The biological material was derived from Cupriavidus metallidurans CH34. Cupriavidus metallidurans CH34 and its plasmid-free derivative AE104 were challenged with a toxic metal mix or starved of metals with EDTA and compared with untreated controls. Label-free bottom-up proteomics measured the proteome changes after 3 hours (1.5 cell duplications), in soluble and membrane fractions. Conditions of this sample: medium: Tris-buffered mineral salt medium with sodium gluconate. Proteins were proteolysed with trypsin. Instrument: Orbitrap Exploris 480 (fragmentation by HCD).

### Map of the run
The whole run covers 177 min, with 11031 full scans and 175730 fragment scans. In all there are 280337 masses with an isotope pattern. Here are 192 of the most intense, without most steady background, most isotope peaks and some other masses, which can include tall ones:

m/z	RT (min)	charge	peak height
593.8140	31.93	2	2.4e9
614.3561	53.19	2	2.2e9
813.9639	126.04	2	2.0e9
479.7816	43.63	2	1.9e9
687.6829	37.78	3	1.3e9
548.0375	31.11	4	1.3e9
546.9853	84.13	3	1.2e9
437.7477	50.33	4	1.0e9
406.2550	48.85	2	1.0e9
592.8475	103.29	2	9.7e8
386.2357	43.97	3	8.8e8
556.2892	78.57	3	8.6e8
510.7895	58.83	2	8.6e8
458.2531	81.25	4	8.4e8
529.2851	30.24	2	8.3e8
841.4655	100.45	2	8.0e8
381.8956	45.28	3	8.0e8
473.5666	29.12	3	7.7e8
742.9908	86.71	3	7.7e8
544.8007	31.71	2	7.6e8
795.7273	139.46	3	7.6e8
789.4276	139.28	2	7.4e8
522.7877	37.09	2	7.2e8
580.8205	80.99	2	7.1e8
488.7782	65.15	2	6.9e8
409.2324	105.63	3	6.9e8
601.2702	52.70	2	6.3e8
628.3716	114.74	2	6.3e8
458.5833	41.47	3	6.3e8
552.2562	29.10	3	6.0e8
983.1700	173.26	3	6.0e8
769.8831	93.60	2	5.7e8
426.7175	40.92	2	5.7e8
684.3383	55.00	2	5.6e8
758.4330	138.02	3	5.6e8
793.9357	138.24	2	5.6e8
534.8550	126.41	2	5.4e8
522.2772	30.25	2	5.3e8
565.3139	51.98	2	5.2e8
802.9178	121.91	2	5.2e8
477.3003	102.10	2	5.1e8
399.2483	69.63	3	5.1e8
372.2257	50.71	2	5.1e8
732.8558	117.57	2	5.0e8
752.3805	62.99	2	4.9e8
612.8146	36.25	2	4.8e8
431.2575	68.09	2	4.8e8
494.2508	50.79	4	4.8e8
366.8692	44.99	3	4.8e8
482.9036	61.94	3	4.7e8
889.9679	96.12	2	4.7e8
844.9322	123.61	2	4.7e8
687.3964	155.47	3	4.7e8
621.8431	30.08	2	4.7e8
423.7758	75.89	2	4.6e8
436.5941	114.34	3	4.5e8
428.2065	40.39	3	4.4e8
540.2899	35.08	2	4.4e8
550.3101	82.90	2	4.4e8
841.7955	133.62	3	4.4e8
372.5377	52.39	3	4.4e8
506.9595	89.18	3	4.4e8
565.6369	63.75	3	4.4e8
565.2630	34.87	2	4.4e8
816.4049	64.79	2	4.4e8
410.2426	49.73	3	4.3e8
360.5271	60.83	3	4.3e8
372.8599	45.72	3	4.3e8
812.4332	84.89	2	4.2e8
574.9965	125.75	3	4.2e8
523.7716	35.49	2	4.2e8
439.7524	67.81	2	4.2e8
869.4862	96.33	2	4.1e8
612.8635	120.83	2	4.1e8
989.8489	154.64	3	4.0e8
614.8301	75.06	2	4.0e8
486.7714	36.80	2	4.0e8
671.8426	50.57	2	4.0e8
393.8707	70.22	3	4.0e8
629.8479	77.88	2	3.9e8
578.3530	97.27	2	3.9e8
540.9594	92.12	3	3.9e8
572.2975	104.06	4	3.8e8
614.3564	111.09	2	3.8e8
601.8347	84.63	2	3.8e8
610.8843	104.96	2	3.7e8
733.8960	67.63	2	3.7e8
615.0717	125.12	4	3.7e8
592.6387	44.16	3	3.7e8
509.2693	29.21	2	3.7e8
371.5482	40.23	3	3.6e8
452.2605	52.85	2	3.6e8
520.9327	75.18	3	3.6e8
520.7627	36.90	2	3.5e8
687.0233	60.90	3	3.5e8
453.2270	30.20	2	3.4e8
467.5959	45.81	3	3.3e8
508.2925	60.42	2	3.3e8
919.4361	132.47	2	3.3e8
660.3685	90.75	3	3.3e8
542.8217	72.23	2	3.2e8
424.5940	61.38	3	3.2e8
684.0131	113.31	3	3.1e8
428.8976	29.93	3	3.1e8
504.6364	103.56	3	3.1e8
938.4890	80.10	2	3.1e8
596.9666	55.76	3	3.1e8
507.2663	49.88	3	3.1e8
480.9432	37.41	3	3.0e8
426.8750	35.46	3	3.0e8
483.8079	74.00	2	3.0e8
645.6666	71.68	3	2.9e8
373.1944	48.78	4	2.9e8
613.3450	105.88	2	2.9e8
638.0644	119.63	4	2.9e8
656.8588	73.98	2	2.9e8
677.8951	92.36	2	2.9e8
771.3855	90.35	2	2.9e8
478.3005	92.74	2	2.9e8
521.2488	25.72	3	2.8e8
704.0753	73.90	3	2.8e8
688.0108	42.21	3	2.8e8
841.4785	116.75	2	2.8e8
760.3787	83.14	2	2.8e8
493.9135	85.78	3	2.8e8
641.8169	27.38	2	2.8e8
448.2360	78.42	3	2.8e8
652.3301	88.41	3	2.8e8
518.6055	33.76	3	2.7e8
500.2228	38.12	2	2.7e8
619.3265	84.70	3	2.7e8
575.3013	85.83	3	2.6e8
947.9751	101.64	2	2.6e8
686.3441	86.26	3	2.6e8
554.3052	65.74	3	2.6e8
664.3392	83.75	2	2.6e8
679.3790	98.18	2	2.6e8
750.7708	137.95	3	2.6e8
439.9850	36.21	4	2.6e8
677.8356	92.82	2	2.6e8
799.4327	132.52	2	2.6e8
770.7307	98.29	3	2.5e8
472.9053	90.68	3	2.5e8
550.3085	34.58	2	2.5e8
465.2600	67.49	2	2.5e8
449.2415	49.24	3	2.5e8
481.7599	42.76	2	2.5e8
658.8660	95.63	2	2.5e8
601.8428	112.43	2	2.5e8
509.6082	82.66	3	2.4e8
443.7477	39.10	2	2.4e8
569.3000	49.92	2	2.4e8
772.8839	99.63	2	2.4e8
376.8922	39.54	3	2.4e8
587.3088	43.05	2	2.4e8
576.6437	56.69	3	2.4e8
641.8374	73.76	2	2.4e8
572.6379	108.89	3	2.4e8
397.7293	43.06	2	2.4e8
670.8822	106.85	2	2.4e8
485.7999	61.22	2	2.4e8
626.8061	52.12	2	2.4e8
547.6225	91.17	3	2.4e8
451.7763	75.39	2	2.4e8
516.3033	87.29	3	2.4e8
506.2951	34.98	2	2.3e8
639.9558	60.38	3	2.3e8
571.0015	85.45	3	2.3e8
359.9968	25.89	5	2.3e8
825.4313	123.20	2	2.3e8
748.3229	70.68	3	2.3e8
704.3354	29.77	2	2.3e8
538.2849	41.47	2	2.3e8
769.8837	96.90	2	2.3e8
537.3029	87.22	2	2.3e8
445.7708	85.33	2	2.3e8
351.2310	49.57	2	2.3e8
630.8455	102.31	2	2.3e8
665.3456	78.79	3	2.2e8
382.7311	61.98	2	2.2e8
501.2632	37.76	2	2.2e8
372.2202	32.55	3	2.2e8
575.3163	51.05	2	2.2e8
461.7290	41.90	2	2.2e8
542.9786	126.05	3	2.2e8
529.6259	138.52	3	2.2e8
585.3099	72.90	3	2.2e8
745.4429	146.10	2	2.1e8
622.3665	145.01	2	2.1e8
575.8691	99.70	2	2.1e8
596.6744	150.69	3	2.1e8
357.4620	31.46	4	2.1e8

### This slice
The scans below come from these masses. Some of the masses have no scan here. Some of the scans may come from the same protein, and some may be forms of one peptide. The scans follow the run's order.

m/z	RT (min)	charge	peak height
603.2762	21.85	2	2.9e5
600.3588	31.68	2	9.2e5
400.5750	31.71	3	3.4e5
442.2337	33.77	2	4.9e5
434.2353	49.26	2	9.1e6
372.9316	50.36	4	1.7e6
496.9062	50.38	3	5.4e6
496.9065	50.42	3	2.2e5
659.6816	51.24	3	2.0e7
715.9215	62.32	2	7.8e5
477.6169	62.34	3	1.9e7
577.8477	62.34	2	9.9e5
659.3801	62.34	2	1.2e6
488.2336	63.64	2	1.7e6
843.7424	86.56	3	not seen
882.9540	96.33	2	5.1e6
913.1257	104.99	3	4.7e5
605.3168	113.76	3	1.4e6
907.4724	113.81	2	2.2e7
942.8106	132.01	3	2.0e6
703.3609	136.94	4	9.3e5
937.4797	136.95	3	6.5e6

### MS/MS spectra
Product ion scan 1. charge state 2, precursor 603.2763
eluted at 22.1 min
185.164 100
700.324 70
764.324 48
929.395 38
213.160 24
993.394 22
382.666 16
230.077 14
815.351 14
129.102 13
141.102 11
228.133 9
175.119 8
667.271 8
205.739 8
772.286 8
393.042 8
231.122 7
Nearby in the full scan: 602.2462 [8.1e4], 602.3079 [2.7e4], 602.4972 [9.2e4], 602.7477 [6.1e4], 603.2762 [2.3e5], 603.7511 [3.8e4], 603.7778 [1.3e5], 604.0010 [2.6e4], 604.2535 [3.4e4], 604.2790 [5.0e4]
Sequences that fit:
1. VINDPSEM(ox)ER (0.90)
Source protein: Phosphoenolpyruvate synthase (pps, Q1LNE0)
Peaks accounted for: 185.16 -> a2 | 700.32 -> y6-CH4SO | 764.32 -> y6 | 929.40 -> y8-CH4SO | 213.16 -> b2 | 993.39 -> y8 | 382.67 -> y6^2 | 230.08 -> int. ND | 815.35 -> y7-CH4SO | 228.13 -> int. IN | 175.12 -> y1 | 667.27 -> y5

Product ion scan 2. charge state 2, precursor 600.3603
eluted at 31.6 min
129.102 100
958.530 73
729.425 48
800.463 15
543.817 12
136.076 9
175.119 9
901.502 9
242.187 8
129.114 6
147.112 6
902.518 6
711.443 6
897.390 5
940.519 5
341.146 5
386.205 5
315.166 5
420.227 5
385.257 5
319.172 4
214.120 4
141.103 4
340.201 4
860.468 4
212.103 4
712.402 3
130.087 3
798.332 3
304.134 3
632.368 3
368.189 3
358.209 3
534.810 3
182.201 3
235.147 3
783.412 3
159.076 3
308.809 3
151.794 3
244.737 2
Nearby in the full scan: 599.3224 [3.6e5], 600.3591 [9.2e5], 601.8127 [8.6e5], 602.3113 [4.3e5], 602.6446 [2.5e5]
Sequences that fit:
1. LKGTAPVLTSGR (0.99)
Source protein: Phosphoenolpyruvate synthase (pps, Q1LNE0)
Peaks accounted for: 958.53 -> y10 | 729.43 -> y7 | 800.46 -> y8 | 543.82 -> y11^2 | 175.12 -> y1 | 901.50 -> y9 | 242.19 -> b2 | 129.11 -> imm R | 940.52 -> y10-H2O | 319.17 -> y3 | 712.40 -> y7-NH3 | 632.37 -> y6 | 358.21 -> int. KGTA | 534.81 -> y11-H2O^2 | 159.08 -> int. GT

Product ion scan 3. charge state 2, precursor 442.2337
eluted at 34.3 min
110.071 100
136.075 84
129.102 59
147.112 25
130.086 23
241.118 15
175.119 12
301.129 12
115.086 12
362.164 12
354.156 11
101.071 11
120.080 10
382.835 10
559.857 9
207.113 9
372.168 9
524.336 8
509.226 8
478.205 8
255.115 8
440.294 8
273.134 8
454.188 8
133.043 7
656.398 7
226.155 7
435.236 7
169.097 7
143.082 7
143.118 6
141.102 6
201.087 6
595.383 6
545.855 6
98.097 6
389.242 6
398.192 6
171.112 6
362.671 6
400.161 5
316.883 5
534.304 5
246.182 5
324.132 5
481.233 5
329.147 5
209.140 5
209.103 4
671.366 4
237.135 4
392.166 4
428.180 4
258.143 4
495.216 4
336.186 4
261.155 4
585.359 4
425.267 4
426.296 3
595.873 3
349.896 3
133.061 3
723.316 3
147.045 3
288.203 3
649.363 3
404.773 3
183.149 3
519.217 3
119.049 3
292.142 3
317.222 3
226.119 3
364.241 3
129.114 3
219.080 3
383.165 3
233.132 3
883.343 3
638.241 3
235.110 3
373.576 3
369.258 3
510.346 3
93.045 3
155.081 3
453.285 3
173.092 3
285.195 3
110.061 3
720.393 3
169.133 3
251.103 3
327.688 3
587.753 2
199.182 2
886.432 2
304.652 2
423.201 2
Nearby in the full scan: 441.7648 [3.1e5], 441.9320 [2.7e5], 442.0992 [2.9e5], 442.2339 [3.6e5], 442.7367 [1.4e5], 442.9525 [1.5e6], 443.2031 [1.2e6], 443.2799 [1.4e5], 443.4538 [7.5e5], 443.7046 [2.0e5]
Sequences that fit:
1. YAM(ox)IIEK (0.98)
Source protein: Phosphoenolpyruvate synthase (pps, Q1LNE0)
Peaks accounted for: 136.08 -> imm Y | 129.10 -> y1-H2O | 147.11 -> y1 | 130.09 -> y1-NH3 | 354.16 -> a3 | 207.11 -> a2 | 656.40 -> y6-CH4SO | 389.24 -> y3 | 258.14 -> y2-H2O | 649.36 -> y5 | 235.11 -> b2 | 720.39 -> y6

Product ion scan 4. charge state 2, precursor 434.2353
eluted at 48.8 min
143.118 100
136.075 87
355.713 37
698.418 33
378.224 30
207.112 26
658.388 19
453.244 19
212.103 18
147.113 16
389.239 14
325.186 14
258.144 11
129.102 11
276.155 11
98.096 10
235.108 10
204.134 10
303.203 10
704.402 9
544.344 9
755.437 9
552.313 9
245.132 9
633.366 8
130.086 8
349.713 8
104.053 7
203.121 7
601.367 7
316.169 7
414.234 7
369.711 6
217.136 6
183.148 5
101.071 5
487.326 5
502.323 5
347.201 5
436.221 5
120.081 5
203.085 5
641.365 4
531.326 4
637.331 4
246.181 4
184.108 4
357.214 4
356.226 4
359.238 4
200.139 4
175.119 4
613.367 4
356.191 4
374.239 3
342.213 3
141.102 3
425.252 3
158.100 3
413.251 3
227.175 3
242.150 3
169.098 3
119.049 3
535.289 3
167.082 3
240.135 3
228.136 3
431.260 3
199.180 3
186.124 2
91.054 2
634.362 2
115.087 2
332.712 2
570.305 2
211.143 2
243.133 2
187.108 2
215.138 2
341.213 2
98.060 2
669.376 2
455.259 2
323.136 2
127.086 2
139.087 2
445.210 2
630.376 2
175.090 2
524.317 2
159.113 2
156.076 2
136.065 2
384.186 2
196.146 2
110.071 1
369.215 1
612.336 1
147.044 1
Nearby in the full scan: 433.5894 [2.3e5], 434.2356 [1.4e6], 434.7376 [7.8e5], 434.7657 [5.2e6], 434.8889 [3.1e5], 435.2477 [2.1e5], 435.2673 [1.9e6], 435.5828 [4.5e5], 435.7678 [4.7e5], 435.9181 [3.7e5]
Relative to scan 3, this peptide measures about 16.00 Da lighter. The peaks in common include scan 3's b2, y1 and y3. Moved by the same mass: scan 3's y5 to 633.37, y6 to 704.40.
Sequences that fit:
1. YAMIIEK (0.99)
Source protein: Phosphoenolpyruvate synthase (pps, Q1LNE0)
Peaks accounted for: 136.08 -> imm Y | 207.11 -> a2 | 147.11 -> y1 | 389.24 -> y3 | 258.14 -> y2-H2O | 129.10 -> y1-H2O | 276.16 -> y2 | 235.11 -> b2 | 704.40 -> y6 | 633.37 -> y5 | 130.09 -> y1-NH3 | 104.05 -> imm M | 316.17 -> int. AMI | 502.32 -> y4

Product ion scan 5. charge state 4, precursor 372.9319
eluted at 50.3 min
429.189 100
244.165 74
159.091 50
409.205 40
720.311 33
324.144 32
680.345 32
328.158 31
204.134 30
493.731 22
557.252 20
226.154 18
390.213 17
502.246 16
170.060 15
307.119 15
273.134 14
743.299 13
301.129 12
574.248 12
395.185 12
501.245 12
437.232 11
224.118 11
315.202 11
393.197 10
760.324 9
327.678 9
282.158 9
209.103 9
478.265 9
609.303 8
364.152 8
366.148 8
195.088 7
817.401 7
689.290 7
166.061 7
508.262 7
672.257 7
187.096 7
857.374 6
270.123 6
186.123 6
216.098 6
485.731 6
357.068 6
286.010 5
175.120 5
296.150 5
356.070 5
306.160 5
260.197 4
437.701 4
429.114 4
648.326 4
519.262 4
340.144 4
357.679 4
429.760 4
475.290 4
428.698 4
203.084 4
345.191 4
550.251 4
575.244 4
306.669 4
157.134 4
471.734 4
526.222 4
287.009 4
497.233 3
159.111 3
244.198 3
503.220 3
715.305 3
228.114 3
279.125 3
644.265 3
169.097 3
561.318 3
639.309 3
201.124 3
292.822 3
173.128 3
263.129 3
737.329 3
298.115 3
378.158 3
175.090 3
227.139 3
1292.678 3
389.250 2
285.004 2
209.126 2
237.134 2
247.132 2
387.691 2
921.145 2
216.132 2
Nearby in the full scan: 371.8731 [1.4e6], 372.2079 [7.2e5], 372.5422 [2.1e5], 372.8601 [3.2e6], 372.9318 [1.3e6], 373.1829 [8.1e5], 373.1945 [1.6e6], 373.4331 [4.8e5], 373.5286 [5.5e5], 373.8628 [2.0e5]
Sequences that fit:
1. HYGRPMDIEWGK (0.99)
Source protein: Phosphoenolpyruvate synthase (pps, Q1LNE0)
Peaks accounted for: 429.19 -> b7^2 | 159.09 -> imm W | 204.13 -> y2 | 390.21 -> y3 | 273.13 -> a2 | 301.13 -> b2 | 501.25 -> y4-H2O | 187.10 -> y3-NH3^2 | 857.37 -> b7 | 186.12 -> y2-H2O | 485.73 -> b8^2 | 550.25 -> b9^2
Further peaks fit a co-eluting peptide: IWHAMYAPK, 3+, precursor 372.86. Ions: 244.17 -> y2 | 315.20 -> y3 | 437.23 -> b3 | 478.27 -> y4 | 609.30 -> y5 | 639.31 -> b5 | 680.35 -> y6 | 817.40 -> y7

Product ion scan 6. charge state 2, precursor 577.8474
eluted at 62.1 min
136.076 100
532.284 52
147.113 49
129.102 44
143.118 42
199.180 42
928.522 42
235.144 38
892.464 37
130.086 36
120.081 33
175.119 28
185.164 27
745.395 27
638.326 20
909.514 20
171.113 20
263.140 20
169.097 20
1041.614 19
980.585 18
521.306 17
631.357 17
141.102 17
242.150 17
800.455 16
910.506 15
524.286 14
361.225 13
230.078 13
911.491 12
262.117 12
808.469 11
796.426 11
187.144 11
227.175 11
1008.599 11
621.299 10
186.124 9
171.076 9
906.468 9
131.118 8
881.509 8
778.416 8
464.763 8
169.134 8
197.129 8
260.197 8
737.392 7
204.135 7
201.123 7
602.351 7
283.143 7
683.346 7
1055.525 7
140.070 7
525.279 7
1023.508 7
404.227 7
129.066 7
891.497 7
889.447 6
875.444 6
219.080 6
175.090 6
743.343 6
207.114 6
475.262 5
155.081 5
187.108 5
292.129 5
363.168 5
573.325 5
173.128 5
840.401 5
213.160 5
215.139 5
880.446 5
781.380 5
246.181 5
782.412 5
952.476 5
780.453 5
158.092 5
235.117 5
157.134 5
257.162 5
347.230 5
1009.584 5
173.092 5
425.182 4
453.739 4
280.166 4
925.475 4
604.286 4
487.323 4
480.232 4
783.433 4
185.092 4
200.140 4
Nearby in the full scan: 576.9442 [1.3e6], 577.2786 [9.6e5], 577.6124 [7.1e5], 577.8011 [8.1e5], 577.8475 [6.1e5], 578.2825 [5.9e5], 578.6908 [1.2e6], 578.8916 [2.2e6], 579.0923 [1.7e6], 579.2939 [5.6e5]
Sequences that fit:
1. ILQARPETVK (0.99)
Source protein: Phosphoenolpyruvate synthase (pps, Q1LNE0)
Peaks accounted for: 147.11 -> y1 | 129.10 -> y1-H2O | 199.18 -> a2 | 928.52 -> y8 | 130.09 -> y1-NH3 | 909.51 -> b8 | 1041.61 -> y9 | 521.31 -> y9^2 | 800.46 -> y7 | 910.51 -> y8-H2O | 911.49 -> y8-NH3 | 808.47 -> b7 | 227.18 -> b2 | 464.76 -> y8^2 | 891.50 -> b8-H2O | 573.33 -> y5 | 246.18 -> y2 | 347.23 -> y3 | 783.43 -> y7-NH3

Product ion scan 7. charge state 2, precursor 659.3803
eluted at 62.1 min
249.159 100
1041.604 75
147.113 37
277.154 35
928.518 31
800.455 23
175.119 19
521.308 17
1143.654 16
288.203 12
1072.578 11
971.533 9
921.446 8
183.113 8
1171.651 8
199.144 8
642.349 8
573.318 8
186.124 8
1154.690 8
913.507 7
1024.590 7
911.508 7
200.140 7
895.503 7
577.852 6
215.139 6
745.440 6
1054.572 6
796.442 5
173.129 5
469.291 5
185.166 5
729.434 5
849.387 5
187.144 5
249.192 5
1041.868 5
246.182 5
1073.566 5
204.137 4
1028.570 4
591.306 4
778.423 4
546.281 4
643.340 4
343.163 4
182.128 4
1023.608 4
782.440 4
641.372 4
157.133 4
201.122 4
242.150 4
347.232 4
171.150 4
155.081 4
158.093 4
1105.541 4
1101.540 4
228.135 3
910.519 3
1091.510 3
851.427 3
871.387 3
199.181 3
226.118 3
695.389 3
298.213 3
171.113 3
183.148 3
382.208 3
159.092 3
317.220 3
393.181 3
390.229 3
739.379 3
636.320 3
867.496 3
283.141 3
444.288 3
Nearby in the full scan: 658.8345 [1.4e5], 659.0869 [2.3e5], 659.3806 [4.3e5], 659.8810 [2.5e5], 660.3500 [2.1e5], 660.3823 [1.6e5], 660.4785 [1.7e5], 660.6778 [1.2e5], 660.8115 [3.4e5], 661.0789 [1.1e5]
Relative to scan 6, the neutral mass is about 163.07 Da heavier. The two peak together, so the shorter may have broken off the longer in the ion source. Recurring here: scan 6's y1, y2, y3, y5, y7, y8, y9 and y9^2. Shifted by that mass: scan 6's b7 to 971.53 (b8 here), b8 to 1072.58 (b9 here).
Sequences that fit:
1. YILQARPETVK (0.99)
Source protein: Phosphoenolpyruvate synthase (pps, Q1LNE0)
Peaks accounted for: 249.16 -> a2 | 1041.60 -> y9 | 147.11 -> y1 | 277.15 -> b2 | 928.52 -> y8 | 800.46 -> y7 | 521.31 -> y9^2 | 1143.65 -> a10 | 1072.58 -> b9 | 971.53 -> b8 | 183.11 -> int. TV-H2O | 1171.65 -> b10 | 573.32 -> y5 | 1154.69 -> y10 | 1024.59 -> y9-NH3 | 911.51 -> y8-NH3 | 577.85 -> y10^2 | 745.44 -> b6 | 1054.57 -> b9-H2O | 173.13 -> int. TV-CO | 469.29 -> int. LQAR | 729.43 -> y6 | 246.18 -> y2 | 1023.61 -> y9-H2O | 782.44 -> y7-H2O | 201.12 -> int. TV | 242.15 -> int. LQ | 347.23 -> y3 | 910.52 -> y8-H2O

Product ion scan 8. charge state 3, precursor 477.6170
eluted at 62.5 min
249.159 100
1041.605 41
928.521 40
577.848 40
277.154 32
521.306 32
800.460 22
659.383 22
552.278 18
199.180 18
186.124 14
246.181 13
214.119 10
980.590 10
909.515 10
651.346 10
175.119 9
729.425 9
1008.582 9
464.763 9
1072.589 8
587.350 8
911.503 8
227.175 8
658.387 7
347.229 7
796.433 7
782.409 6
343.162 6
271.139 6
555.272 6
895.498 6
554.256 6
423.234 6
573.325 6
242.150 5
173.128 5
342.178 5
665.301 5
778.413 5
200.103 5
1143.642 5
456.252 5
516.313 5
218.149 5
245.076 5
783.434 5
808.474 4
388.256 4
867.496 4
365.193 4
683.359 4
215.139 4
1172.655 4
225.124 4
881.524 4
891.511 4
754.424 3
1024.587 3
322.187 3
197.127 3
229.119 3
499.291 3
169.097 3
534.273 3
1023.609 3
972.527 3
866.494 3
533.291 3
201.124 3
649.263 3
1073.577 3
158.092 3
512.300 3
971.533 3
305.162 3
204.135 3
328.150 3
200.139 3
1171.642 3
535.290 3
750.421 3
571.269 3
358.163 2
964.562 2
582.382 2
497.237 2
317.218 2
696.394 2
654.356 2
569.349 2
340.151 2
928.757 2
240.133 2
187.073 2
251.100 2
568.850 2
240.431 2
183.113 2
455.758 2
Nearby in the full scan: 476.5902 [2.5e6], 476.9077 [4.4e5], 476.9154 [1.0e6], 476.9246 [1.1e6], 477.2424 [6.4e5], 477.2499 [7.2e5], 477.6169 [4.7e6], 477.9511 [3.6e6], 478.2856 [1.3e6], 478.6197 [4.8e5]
Compared with scan 7, the neutral mass is about 113.08 Da heavier. The two peak together, so the shorter may have broken off the longer in the ion source. Recurring here: scan 7's y3, y5, y6, y7, y8, y9, y9^2 and y10^2.
Sequences that fit:
1. IYILQARPETVK (0.99)
Source protein: Phosphoenolpyruvate synthase (pps, Q1LNE0)
Peaks accounted for: 249.16 -> a2 | 1041.61 -> y9 | 928.52 -> y8 | 577.85 -> y10^2 | 277.15 -> b2 | 521.31 -> y9^2 | 800.46 -> y7 | 659.38 -> y11^2 | 199.18 -> int. IL-CO | 246.18 -> y2 | 729.43 -> y6 | 464.76 -> y8^2 | 227.18 -> int. IL | 347.23 -> y3 | 573.33 -> y5 | 242.15 -> int. LQ | 173.13 -> int. TV-CO | 200.10 -> int. QA | 456.25 -> y8-NH3^2 | 783.43 -> y7-NH3 | 1024.59 -> y9-NH3 | 201.12 -> int. TV | 512.30 -> y9-H2O^2 | 328.15 -> int. PET | 183.11 -> int. TV-H2O | 455.76 -> y8-H2O^2

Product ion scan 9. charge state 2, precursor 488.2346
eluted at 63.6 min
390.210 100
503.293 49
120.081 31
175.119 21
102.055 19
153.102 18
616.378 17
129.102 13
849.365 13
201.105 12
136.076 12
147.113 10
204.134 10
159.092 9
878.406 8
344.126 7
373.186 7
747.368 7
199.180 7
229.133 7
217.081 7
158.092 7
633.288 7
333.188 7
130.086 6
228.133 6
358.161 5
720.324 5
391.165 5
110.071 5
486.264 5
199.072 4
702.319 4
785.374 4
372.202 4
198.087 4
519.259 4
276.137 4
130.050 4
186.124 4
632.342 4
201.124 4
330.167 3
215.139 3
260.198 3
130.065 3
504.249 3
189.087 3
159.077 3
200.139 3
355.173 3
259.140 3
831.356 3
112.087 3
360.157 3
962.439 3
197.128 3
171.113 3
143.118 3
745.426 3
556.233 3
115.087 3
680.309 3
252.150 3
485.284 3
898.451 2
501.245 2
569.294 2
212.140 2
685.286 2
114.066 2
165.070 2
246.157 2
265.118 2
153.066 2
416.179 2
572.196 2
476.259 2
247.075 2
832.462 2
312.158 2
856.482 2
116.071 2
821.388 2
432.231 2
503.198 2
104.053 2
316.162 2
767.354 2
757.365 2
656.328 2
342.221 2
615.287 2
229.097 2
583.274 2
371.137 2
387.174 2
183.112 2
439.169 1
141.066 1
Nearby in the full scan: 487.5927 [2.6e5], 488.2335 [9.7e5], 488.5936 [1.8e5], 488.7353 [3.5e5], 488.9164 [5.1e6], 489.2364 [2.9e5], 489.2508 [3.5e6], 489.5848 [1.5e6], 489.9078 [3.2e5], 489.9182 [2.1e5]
Against scan 5, this peptide measures about 513.24 Da lighter. Shared peaks include scan 5's y2 and y3. Moved by the same mass: scan 5's b7 to 344.13 (b3 here).
Sequences that fit:
1. PMDIEWGK (0.99)
Source protein: Phosphoenolpyruvate synthase (pps, Q1LNE0)
Peaks accounted for: 390.21 -> y3 | 102.06 -> imm E | 129.10 -> y1-H2O | 201.11 -> a2 | 147.11 -> y1 | 204.13 -> y2 | 159.09 -> imm W | 878.41 -> y7 | 344.13 -> b3 | 373.19 -> y3-NH3 | 747.37 -> y6 | 130.09 -> y1-NH3 | 358.16 -> int. DIE | 372.20 -> y3-H2O | 519.26 -> y4 | 186.12 -> y2-H2O | 632.34 -> y5 | 360.16 -> int. MDI | 501.25 -> y4-H2O | 104.05 -> imm M | 229.10 -> b2

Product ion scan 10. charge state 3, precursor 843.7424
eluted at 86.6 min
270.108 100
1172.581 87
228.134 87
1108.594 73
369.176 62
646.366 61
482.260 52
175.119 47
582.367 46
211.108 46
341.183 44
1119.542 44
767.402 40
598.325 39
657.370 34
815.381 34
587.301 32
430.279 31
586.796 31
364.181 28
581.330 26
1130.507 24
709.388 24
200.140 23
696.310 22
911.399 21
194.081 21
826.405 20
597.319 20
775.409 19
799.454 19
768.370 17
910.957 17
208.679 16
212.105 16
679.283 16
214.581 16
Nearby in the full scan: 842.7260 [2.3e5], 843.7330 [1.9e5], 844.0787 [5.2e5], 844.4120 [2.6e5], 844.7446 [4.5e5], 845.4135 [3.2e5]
Sequences that fit:
1. VQPGDVLVADM(ox)TDPNWEPVM(ox)KR (0.90)
Source protein: Phosphoenolpyruvate synthase (pps, Q1LNE0)
Peaks accounted for: 270.11 -> int. PGD | 1172.58 -> y9 | 228.13 -> b2 | 1108.59 -> y9-CH4SO | 369.18 -> int. PGDV | 646.37 -> y5 | 482.26 -> int. PGDVL | 175.12 -> y1 | 582.37 -> y5-CH4SO | 211.11 -> b2-NH3 | 587.30 -> y9^2 13C | 586.80 -> y9^2 | 581.33 -> int. PGDVLV | 709.39 -> b7 | 200.14 -> a2 | 775.41 -> y6

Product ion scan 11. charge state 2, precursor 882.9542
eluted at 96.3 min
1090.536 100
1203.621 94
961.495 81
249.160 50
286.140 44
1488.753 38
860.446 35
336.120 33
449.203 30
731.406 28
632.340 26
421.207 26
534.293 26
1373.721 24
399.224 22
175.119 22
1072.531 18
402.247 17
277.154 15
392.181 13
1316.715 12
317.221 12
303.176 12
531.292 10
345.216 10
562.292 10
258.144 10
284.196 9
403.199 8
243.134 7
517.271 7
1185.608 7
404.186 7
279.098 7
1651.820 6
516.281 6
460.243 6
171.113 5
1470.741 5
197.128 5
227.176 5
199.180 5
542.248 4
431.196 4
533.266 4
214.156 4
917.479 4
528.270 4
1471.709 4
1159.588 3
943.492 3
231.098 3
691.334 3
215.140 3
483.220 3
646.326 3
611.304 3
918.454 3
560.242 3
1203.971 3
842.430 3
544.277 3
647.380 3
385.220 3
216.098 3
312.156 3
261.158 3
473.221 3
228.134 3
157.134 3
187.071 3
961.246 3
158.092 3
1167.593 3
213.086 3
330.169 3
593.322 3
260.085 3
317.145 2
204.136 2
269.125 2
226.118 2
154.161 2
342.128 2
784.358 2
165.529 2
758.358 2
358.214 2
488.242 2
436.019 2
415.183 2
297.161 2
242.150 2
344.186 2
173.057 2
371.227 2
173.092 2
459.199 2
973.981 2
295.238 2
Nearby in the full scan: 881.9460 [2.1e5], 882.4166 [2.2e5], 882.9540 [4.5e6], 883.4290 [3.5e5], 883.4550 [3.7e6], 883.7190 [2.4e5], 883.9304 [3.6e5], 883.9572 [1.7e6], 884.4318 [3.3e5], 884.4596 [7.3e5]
Sequences that fit:
1. IYDGLLETEVTEVQR (0.99)
Source protein: Phosphoenolpyruvate synthase (pps, Q1LNE0)
Peaks accounted for: 1090.54 -> y9 | 1203.62 -> y10 | 961.50 -> y8 | 249.16 -> a2 | 286.14 -> int. DGL | 1488.75 -> y13 | 860.45 -> y7 | 336.12 -> int. YDG | 449.20 -> b4 | 731.41 -> y6 | 632.34 -> y5 | 421.21 -> a4 | 534.29 -> a5 | 1373.72 -> y12 | 399.22 -> int. DGLL | 175.12 -> y1 | 1072.53 -> y9-H2O | 402.25 -> y3 | 277.15 -> b2 | 392.18 -> b3 | 1316.72 -> y11 | 303.18 -> y2 | 531.29 -> y4 | 562.29 -> b5 | 284.20 -> int. GLL | 243.13 -> int. LE | 1185.61 -> y10-H2O | 279.10 -> int. YD | 1651.82 -> y14 | 171.11 -> int. GL | 1470.74 -> y13-H2O | 227.18 -> int. LL | 199.18 -> int. LL-CO | 431.20 -> b4-H2O | 943.49 -> y8-H2O | 231.10 -> int. ET | 215.14 -> int. LE-CO | 842.43 -> y7-H2O | 544.28 -> b5-H2O | 385.22 -> y3-NH3 | 312.16 -> int. TEV-H2O | 473.22 -> int. LETE | 228.13 -> int. VQ | 158.09 -> y1-NH3 | 213.09 -> int. ET-H2O | 330.17 -> int. TEV | 173.06 -> int. DG

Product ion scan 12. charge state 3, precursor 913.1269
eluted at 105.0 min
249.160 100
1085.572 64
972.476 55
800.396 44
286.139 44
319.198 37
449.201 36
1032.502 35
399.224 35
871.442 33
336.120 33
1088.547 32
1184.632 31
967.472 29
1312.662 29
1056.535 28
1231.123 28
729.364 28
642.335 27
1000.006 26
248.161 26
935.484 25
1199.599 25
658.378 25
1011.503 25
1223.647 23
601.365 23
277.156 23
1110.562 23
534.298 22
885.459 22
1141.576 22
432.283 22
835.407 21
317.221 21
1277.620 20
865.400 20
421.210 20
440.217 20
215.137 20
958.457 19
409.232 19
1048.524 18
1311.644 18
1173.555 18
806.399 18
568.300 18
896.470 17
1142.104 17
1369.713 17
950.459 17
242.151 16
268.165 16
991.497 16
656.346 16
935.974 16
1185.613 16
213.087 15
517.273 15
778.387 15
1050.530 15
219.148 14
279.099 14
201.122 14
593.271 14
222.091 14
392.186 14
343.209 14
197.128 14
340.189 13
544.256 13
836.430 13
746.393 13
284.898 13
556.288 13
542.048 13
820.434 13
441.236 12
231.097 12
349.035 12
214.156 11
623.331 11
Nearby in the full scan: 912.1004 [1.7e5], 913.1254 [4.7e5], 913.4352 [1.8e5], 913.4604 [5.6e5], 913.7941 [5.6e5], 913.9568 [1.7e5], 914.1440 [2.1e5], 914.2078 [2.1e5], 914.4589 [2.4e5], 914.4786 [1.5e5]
Relative to scan 11, this peptide measures about 972.47 Da heavier. Recurring here: that scan's b2, b3 and b4.
Sequences that fit:
1. IYDGLLETEVTEVQRGEM(ox)PEIATK (0.90)
Source protein: Phosphoenolpyruvate synthase (pps, Q1LNE0)
Peaks accounted for: 249.16 -> a2 | 286.14 -> int. DGL | 319.20 -> y3 | 449.20 -> b4 | 399.22 -> int. DGLL | 336.12 -> int. YDG | 1088.55 -> y19^2 | 967.47 -> y17^2 | 1312.66 -> y23^2 | 1231.12 -> y22^2 | 248.16 -> y2 | 935.48 -> y17-CH4SO^2 | 658.38 -> y6 | 277.16 -> b2 | 432.28 -> y4 | 421.21 -> a4 | 958.46 -> b17-NH3^2 | 392.19 -> b3 | 340.19 -> int. PEI
Further peaks fit a co-eluting peptide: AGVKPDQVSEVIM(ox)GQVLTAASGQNPAR, 3+, precursor 913.81. Ions: 343.21 -> y3 | 642.34 -> y6 | 729.36 -> y7 | 871.44 -> y9 | 1085.57 -> y11 | 1369.71 -> y14

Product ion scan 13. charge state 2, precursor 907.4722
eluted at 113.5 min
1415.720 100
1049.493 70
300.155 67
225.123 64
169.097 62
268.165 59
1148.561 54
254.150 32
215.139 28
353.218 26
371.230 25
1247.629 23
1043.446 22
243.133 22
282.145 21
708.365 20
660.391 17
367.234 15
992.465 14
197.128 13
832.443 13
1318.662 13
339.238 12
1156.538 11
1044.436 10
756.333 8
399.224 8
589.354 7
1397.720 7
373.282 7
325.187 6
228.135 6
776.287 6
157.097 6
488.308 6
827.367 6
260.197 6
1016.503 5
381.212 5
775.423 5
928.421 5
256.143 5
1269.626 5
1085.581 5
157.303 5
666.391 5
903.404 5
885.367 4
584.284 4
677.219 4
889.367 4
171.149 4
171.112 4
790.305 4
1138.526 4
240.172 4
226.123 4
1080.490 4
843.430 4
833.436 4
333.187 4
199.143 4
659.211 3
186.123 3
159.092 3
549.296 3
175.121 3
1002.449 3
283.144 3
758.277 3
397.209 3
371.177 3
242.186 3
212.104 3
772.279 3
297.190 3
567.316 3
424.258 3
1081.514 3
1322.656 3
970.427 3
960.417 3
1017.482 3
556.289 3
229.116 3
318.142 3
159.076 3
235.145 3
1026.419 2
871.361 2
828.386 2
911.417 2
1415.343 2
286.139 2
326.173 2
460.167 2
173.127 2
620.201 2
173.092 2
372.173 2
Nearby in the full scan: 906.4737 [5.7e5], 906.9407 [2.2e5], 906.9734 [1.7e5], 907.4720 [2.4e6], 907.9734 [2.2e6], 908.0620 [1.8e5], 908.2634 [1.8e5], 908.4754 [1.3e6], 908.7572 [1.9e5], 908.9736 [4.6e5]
Sequences that fit:
1. ELGVPAVVGC(cam)GDATDLLK (0.99)
Source protein: Phosphoenolpyruvate synthase (pps, Q1LNE0)
Peaks accounted for: 1415.72 -> y14 | 1049.49 -> y10 | 300.16 -> b3 | 225.12 -> b2-H2O | 169.10 -> int. PA | 268.17 -> int. VPA | 1148.56 -> y11 | 254.15 -> int. GVP | 215.14 -> a2 | 371.23 -> a4 | 1247.63 -> y12 | 243.13 -> b2 | 282.15 -> b3-H2O | 708.37 -> y14^2 | 660.39 -> y6 | 367.23 -> int. LGVP | 992.47 -> y9 | 197.13 -> int. VP | 832.44 -> y8 | 1318.66 -> y13 | 399.22 -> b4 | 589.35 -> y5 | 1397.72 -> y14-H2O | 373.28 -> y3 | 325.19 -> int. GVPA | 157.10 -> int. GV | 488.31 -> y4 | 260.20 -> y2 | 381.21 -> b4-H2O | 775.42 -> y7 | 584.28 -> int. PAVVGC(cam) | 171.15 -> int. VV-CO | 171.11 -> int. LG | 199.14 -> int. VV | 549.30 -> b6-H2O | 242.19 -> y2-H2O | 567.32 -> b6 | 424.26 -> int. PAVVG | 229.12 -> int. DL | 173.09 -> int. AT

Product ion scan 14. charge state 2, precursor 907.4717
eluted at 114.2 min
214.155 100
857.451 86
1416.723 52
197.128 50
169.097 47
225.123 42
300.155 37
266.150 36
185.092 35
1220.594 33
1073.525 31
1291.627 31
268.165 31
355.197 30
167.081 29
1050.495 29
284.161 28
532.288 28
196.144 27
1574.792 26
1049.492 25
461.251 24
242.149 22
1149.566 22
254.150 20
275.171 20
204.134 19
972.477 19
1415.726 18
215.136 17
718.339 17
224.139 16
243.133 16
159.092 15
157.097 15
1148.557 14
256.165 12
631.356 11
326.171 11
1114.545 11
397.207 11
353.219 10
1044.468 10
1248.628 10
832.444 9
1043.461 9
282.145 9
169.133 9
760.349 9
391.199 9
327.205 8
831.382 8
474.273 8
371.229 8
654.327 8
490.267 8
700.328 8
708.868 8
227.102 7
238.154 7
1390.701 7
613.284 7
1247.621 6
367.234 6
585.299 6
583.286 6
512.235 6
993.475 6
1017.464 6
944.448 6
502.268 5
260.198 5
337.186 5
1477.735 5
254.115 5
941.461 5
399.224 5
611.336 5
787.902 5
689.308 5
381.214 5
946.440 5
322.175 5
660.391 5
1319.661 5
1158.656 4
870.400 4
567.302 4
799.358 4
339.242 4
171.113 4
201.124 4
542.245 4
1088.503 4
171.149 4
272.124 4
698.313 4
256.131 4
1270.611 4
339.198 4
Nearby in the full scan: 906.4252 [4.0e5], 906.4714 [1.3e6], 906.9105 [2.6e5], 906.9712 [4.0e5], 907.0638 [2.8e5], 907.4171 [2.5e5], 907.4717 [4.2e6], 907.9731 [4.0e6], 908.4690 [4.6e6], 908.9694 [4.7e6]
Same precursor as scan 13. Shared peaks include that scan's b4, y2, y6, y8, y10, y11, y12 and y14.
Sequences that fit:
1. ELGVPAVVGC(cam)GDATDLLK (0.90)
Source protein: Phosphoenolpyruvate synthase (pps, Q1LNE0)
Peaks accounted for: 225.12 -> b2-H2O | 300.16 -> b3 | 1050.50 -> y10 13C | 1049.49 -> y10 | 1415.73 -> y14 | 215.14 -> a2 | 243.13 -> b2 | 1148.56 -> y11 | 832.44 -> y8 | 282.15 -> b3-H2O | 371.23 -> a4 | 1247.62 -> y12 | 260.20 -> y2 | 399.22 -> b4 | 381.21 -> b4-H2O | 660.39 -> y6

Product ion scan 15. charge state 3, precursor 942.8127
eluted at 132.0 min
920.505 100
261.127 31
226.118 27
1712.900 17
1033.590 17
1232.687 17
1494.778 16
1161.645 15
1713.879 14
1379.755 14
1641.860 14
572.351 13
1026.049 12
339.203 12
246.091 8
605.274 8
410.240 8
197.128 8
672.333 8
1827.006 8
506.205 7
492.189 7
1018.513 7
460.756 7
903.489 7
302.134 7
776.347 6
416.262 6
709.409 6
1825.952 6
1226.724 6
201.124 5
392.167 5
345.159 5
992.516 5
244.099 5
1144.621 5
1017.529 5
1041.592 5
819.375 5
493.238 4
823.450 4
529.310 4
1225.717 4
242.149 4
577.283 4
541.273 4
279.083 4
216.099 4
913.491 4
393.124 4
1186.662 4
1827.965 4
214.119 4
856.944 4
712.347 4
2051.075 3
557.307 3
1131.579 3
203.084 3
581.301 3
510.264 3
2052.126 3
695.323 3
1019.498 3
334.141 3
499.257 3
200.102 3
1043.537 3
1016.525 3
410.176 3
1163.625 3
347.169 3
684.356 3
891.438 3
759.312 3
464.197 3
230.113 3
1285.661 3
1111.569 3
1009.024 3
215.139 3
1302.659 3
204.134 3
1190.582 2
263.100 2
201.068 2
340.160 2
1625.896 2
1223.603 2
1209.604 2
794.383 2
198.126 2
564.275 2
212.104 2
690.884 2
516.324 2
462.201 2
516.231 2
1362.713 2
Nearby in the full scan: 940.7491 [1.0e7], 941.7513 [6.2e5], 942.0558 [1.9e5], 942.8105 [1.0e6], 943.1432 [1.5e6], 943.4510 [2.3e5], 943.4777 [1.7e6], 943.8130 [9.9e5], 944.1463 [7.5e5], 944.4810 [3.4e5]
Sequences that fit:
1. IM(ox)MNVGNPQLAFDFAQIPNHGVGLAR (0.98)
Source protein: Phosphoenolpyruvate synthase (pps, Q1LNE0)
Peaks accounted for: 920.51 -> y9 | 261.13 -> b2 | 226.12 -> int. PQ | 1712.90 -> y16 | 1033.59 -> y10 | 1232.69 -> y12 | 1494.78 -> y14 | 1161.65 -> y11 | 1379.76 -> y13 | 1641.86 -> y15 | 572.35 -> y6 | 1026.05 -> y19^2 | 339.20 -> int. PQL | 246.09 -> int. MN | 605.27 -> b5 | 410.24 -> int. PQLA | 197.13 -> b2-CH4SO | 672.33 -> int. PQLAFD | 506.21 -> b4 | 460.76 -> y9^2 | 903.49 -> y9-NH3 | 776.35 -> b7 | 416.26 -> y4 | 709.41 -> y7 | 1825.95 -> y17 | 392.17 -> b3 | 345.16 -> int. MNV | 1144.62 -> y11-NH3 | 1017.53 -> y19-NH3^2 | 823.45 -> y8 | 242.15 -> int. QL | 577.28 -> a5 | 279.08 -> int. M(ox)M | 913.49 -> y17^2 | 393.12 -> int. M(ox)MN | 214.12 -> int. NV | 856.94 -> y16^2 | 712.35 -> b7-CH4SO | 2051.08 -> y19 | 557.31 -> int. PQLAF | 334.14 -> int. AFD | 200.10 -> int. AQ | 347.17 -> int. FAQ | 759.31 -> b7-NH3 | 1111.57 -> y21^2 | 263.10 -> int. FD | 340.16 -> int. NPQ | 1209.60 -> y23-NH3^2 | 198.13 -> int. PQ-CO | 212.10 -> int. NP | 462.20 -> int. DFAQ | 1362.71 -> y13-NH3

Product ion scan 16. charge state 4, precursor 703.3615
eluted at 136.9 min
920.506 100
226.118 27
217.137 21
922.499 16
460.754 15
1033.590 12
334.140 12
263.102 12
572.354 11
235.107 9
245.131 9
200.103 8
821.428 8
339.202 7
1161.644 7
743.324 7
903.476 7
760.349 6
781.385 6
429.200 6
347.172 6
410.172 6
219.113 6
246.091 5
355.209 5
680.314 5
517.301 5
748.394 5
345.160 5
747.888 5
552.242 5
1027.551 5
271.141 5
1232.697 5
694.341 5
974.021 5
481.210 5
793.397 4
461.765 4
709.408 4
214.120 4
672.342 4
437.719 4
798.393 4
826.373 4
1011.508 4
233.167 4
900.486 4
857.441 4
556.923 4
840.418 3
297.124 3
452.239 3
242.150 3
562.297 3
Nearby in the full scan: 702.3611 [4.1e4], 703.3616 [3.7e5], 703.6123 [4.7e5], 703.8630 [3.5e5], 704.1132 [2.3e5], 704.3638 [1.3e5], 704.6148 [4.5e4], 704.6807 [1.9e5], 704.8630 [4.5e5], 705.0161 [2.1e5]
Against scan 15, this peptide measures about 16.00 Da lighter. Recurring here: scan 15's y6, y7, y9, y9^2, y10, y11 and y12. Shifted by that mass: scan 15's b2 to 245.13, b7 to 760.35.
Sequences that fit:
1. IMMNVGNPQLAFDFAQIPNHGVGLAR (0.90)
Source protein: Phosphoenolpyruvate synthase (pps, Q1LNE0)
Peaks accounted for: 920.51 -> y9 | 226.12 -> int. PQ | 217.14 -> a2 | 460.75 -> y9^2 | 1033.59 -> y10 | 334.14 -> int. AFD | 263.10 -> int. FD | 572.35 -> y6 | 235.11 -> int. FD-CO | 245.13 -> b2 | 200.10 -> int. AQ | 821.43 -> y15^2 | 339.20 -> int. PQL | 1161.64 -> y11 | 743.32 -> b7-NH3 | 903.48 -> y9-NH3 | 760.35 -> b7 | 347.17 -> int. FAQ | 410.17 -> int. FDF | 219.11 -> int. AF | 246.09 -> int. MN | 355.21 -> y7^2 | 517.30 -> y10^2 | 748.39 -> y14^2 13C | 345.16 -> int. MNV | 747.89 -> y14^2 | 271.14 -> int. NVG | 1232.70 -> y12 | 481.21 -> int. AFDF | 709.41 -> y7 | 214.12 -> int. NV | 452.24 -> y9-NH3^2 | 242.15 -> int. QL

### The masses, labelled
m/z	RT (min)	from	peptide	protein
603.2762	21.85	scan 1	VINDPSEM(ox)ER	pps
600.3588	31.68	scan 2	LKGTAPVLTSGR	pps
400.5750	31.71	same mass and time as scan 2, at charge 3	LKGTAPVLTSGR	pps
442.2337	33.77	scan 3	YAM(ox)IIEK	pps
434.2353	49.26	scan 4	YAMIIEK	pps
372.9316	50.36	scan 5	HYGRPMDIEWGK	pps
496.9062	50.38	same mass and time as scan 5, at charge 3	HYGRPMDIEWGK	pps
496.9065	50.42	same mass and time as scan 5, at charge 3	HYGRPMDIEWGK	pps
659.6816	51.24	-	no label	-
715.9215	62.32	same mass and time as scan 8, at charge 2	IYILQARPETVK	pps
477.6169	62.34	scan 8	IYILQARPETVK	pps
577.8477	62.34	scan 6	ILQARPETVK	pps
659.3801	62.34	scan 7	YILQARPETVK	pps
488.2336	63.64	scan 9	PMDIEWGK	pps
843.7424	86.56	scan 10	VQPGDVLVADM(ox)TDPNWEPVM(ox)KR	pps
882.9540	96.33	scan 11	IYDGLLETEVTEVQR	pps
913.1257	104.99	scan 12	IYDGLLETEVTEVQRGEM(ox)PEIATK	pps
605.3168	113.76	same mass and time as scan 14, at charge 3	ELGVPAVVGC(cam)GDATDLLK	pps
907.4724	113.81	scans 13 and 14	ELGVPAVVGC(cam)GDATDLLK	pps
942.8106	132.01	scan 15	IM(ox)MNVGNPQLAFDFAQIPNHGVGLAR	pps
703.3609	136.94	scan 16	IMMNVGNPQLAFDFAQIPNHGVGLAR	pps
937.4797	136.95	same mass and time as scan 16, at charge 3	IMMNVGNPQLAFDFAQIPNHGVGLAR	pps

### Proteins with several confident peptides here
- Scans 1, 2, 3, 4, 5, 6, 7, 8, 9, 10, 11, 12, 13, 14, 15 and 16: 13 peptides of Phosphoenolpyruvate synthase (pps, Q1LNE0). These scans cover residues 306-324, 331-342, 355-366, 379-410, 431-448 and 465-514 of its 794 residues.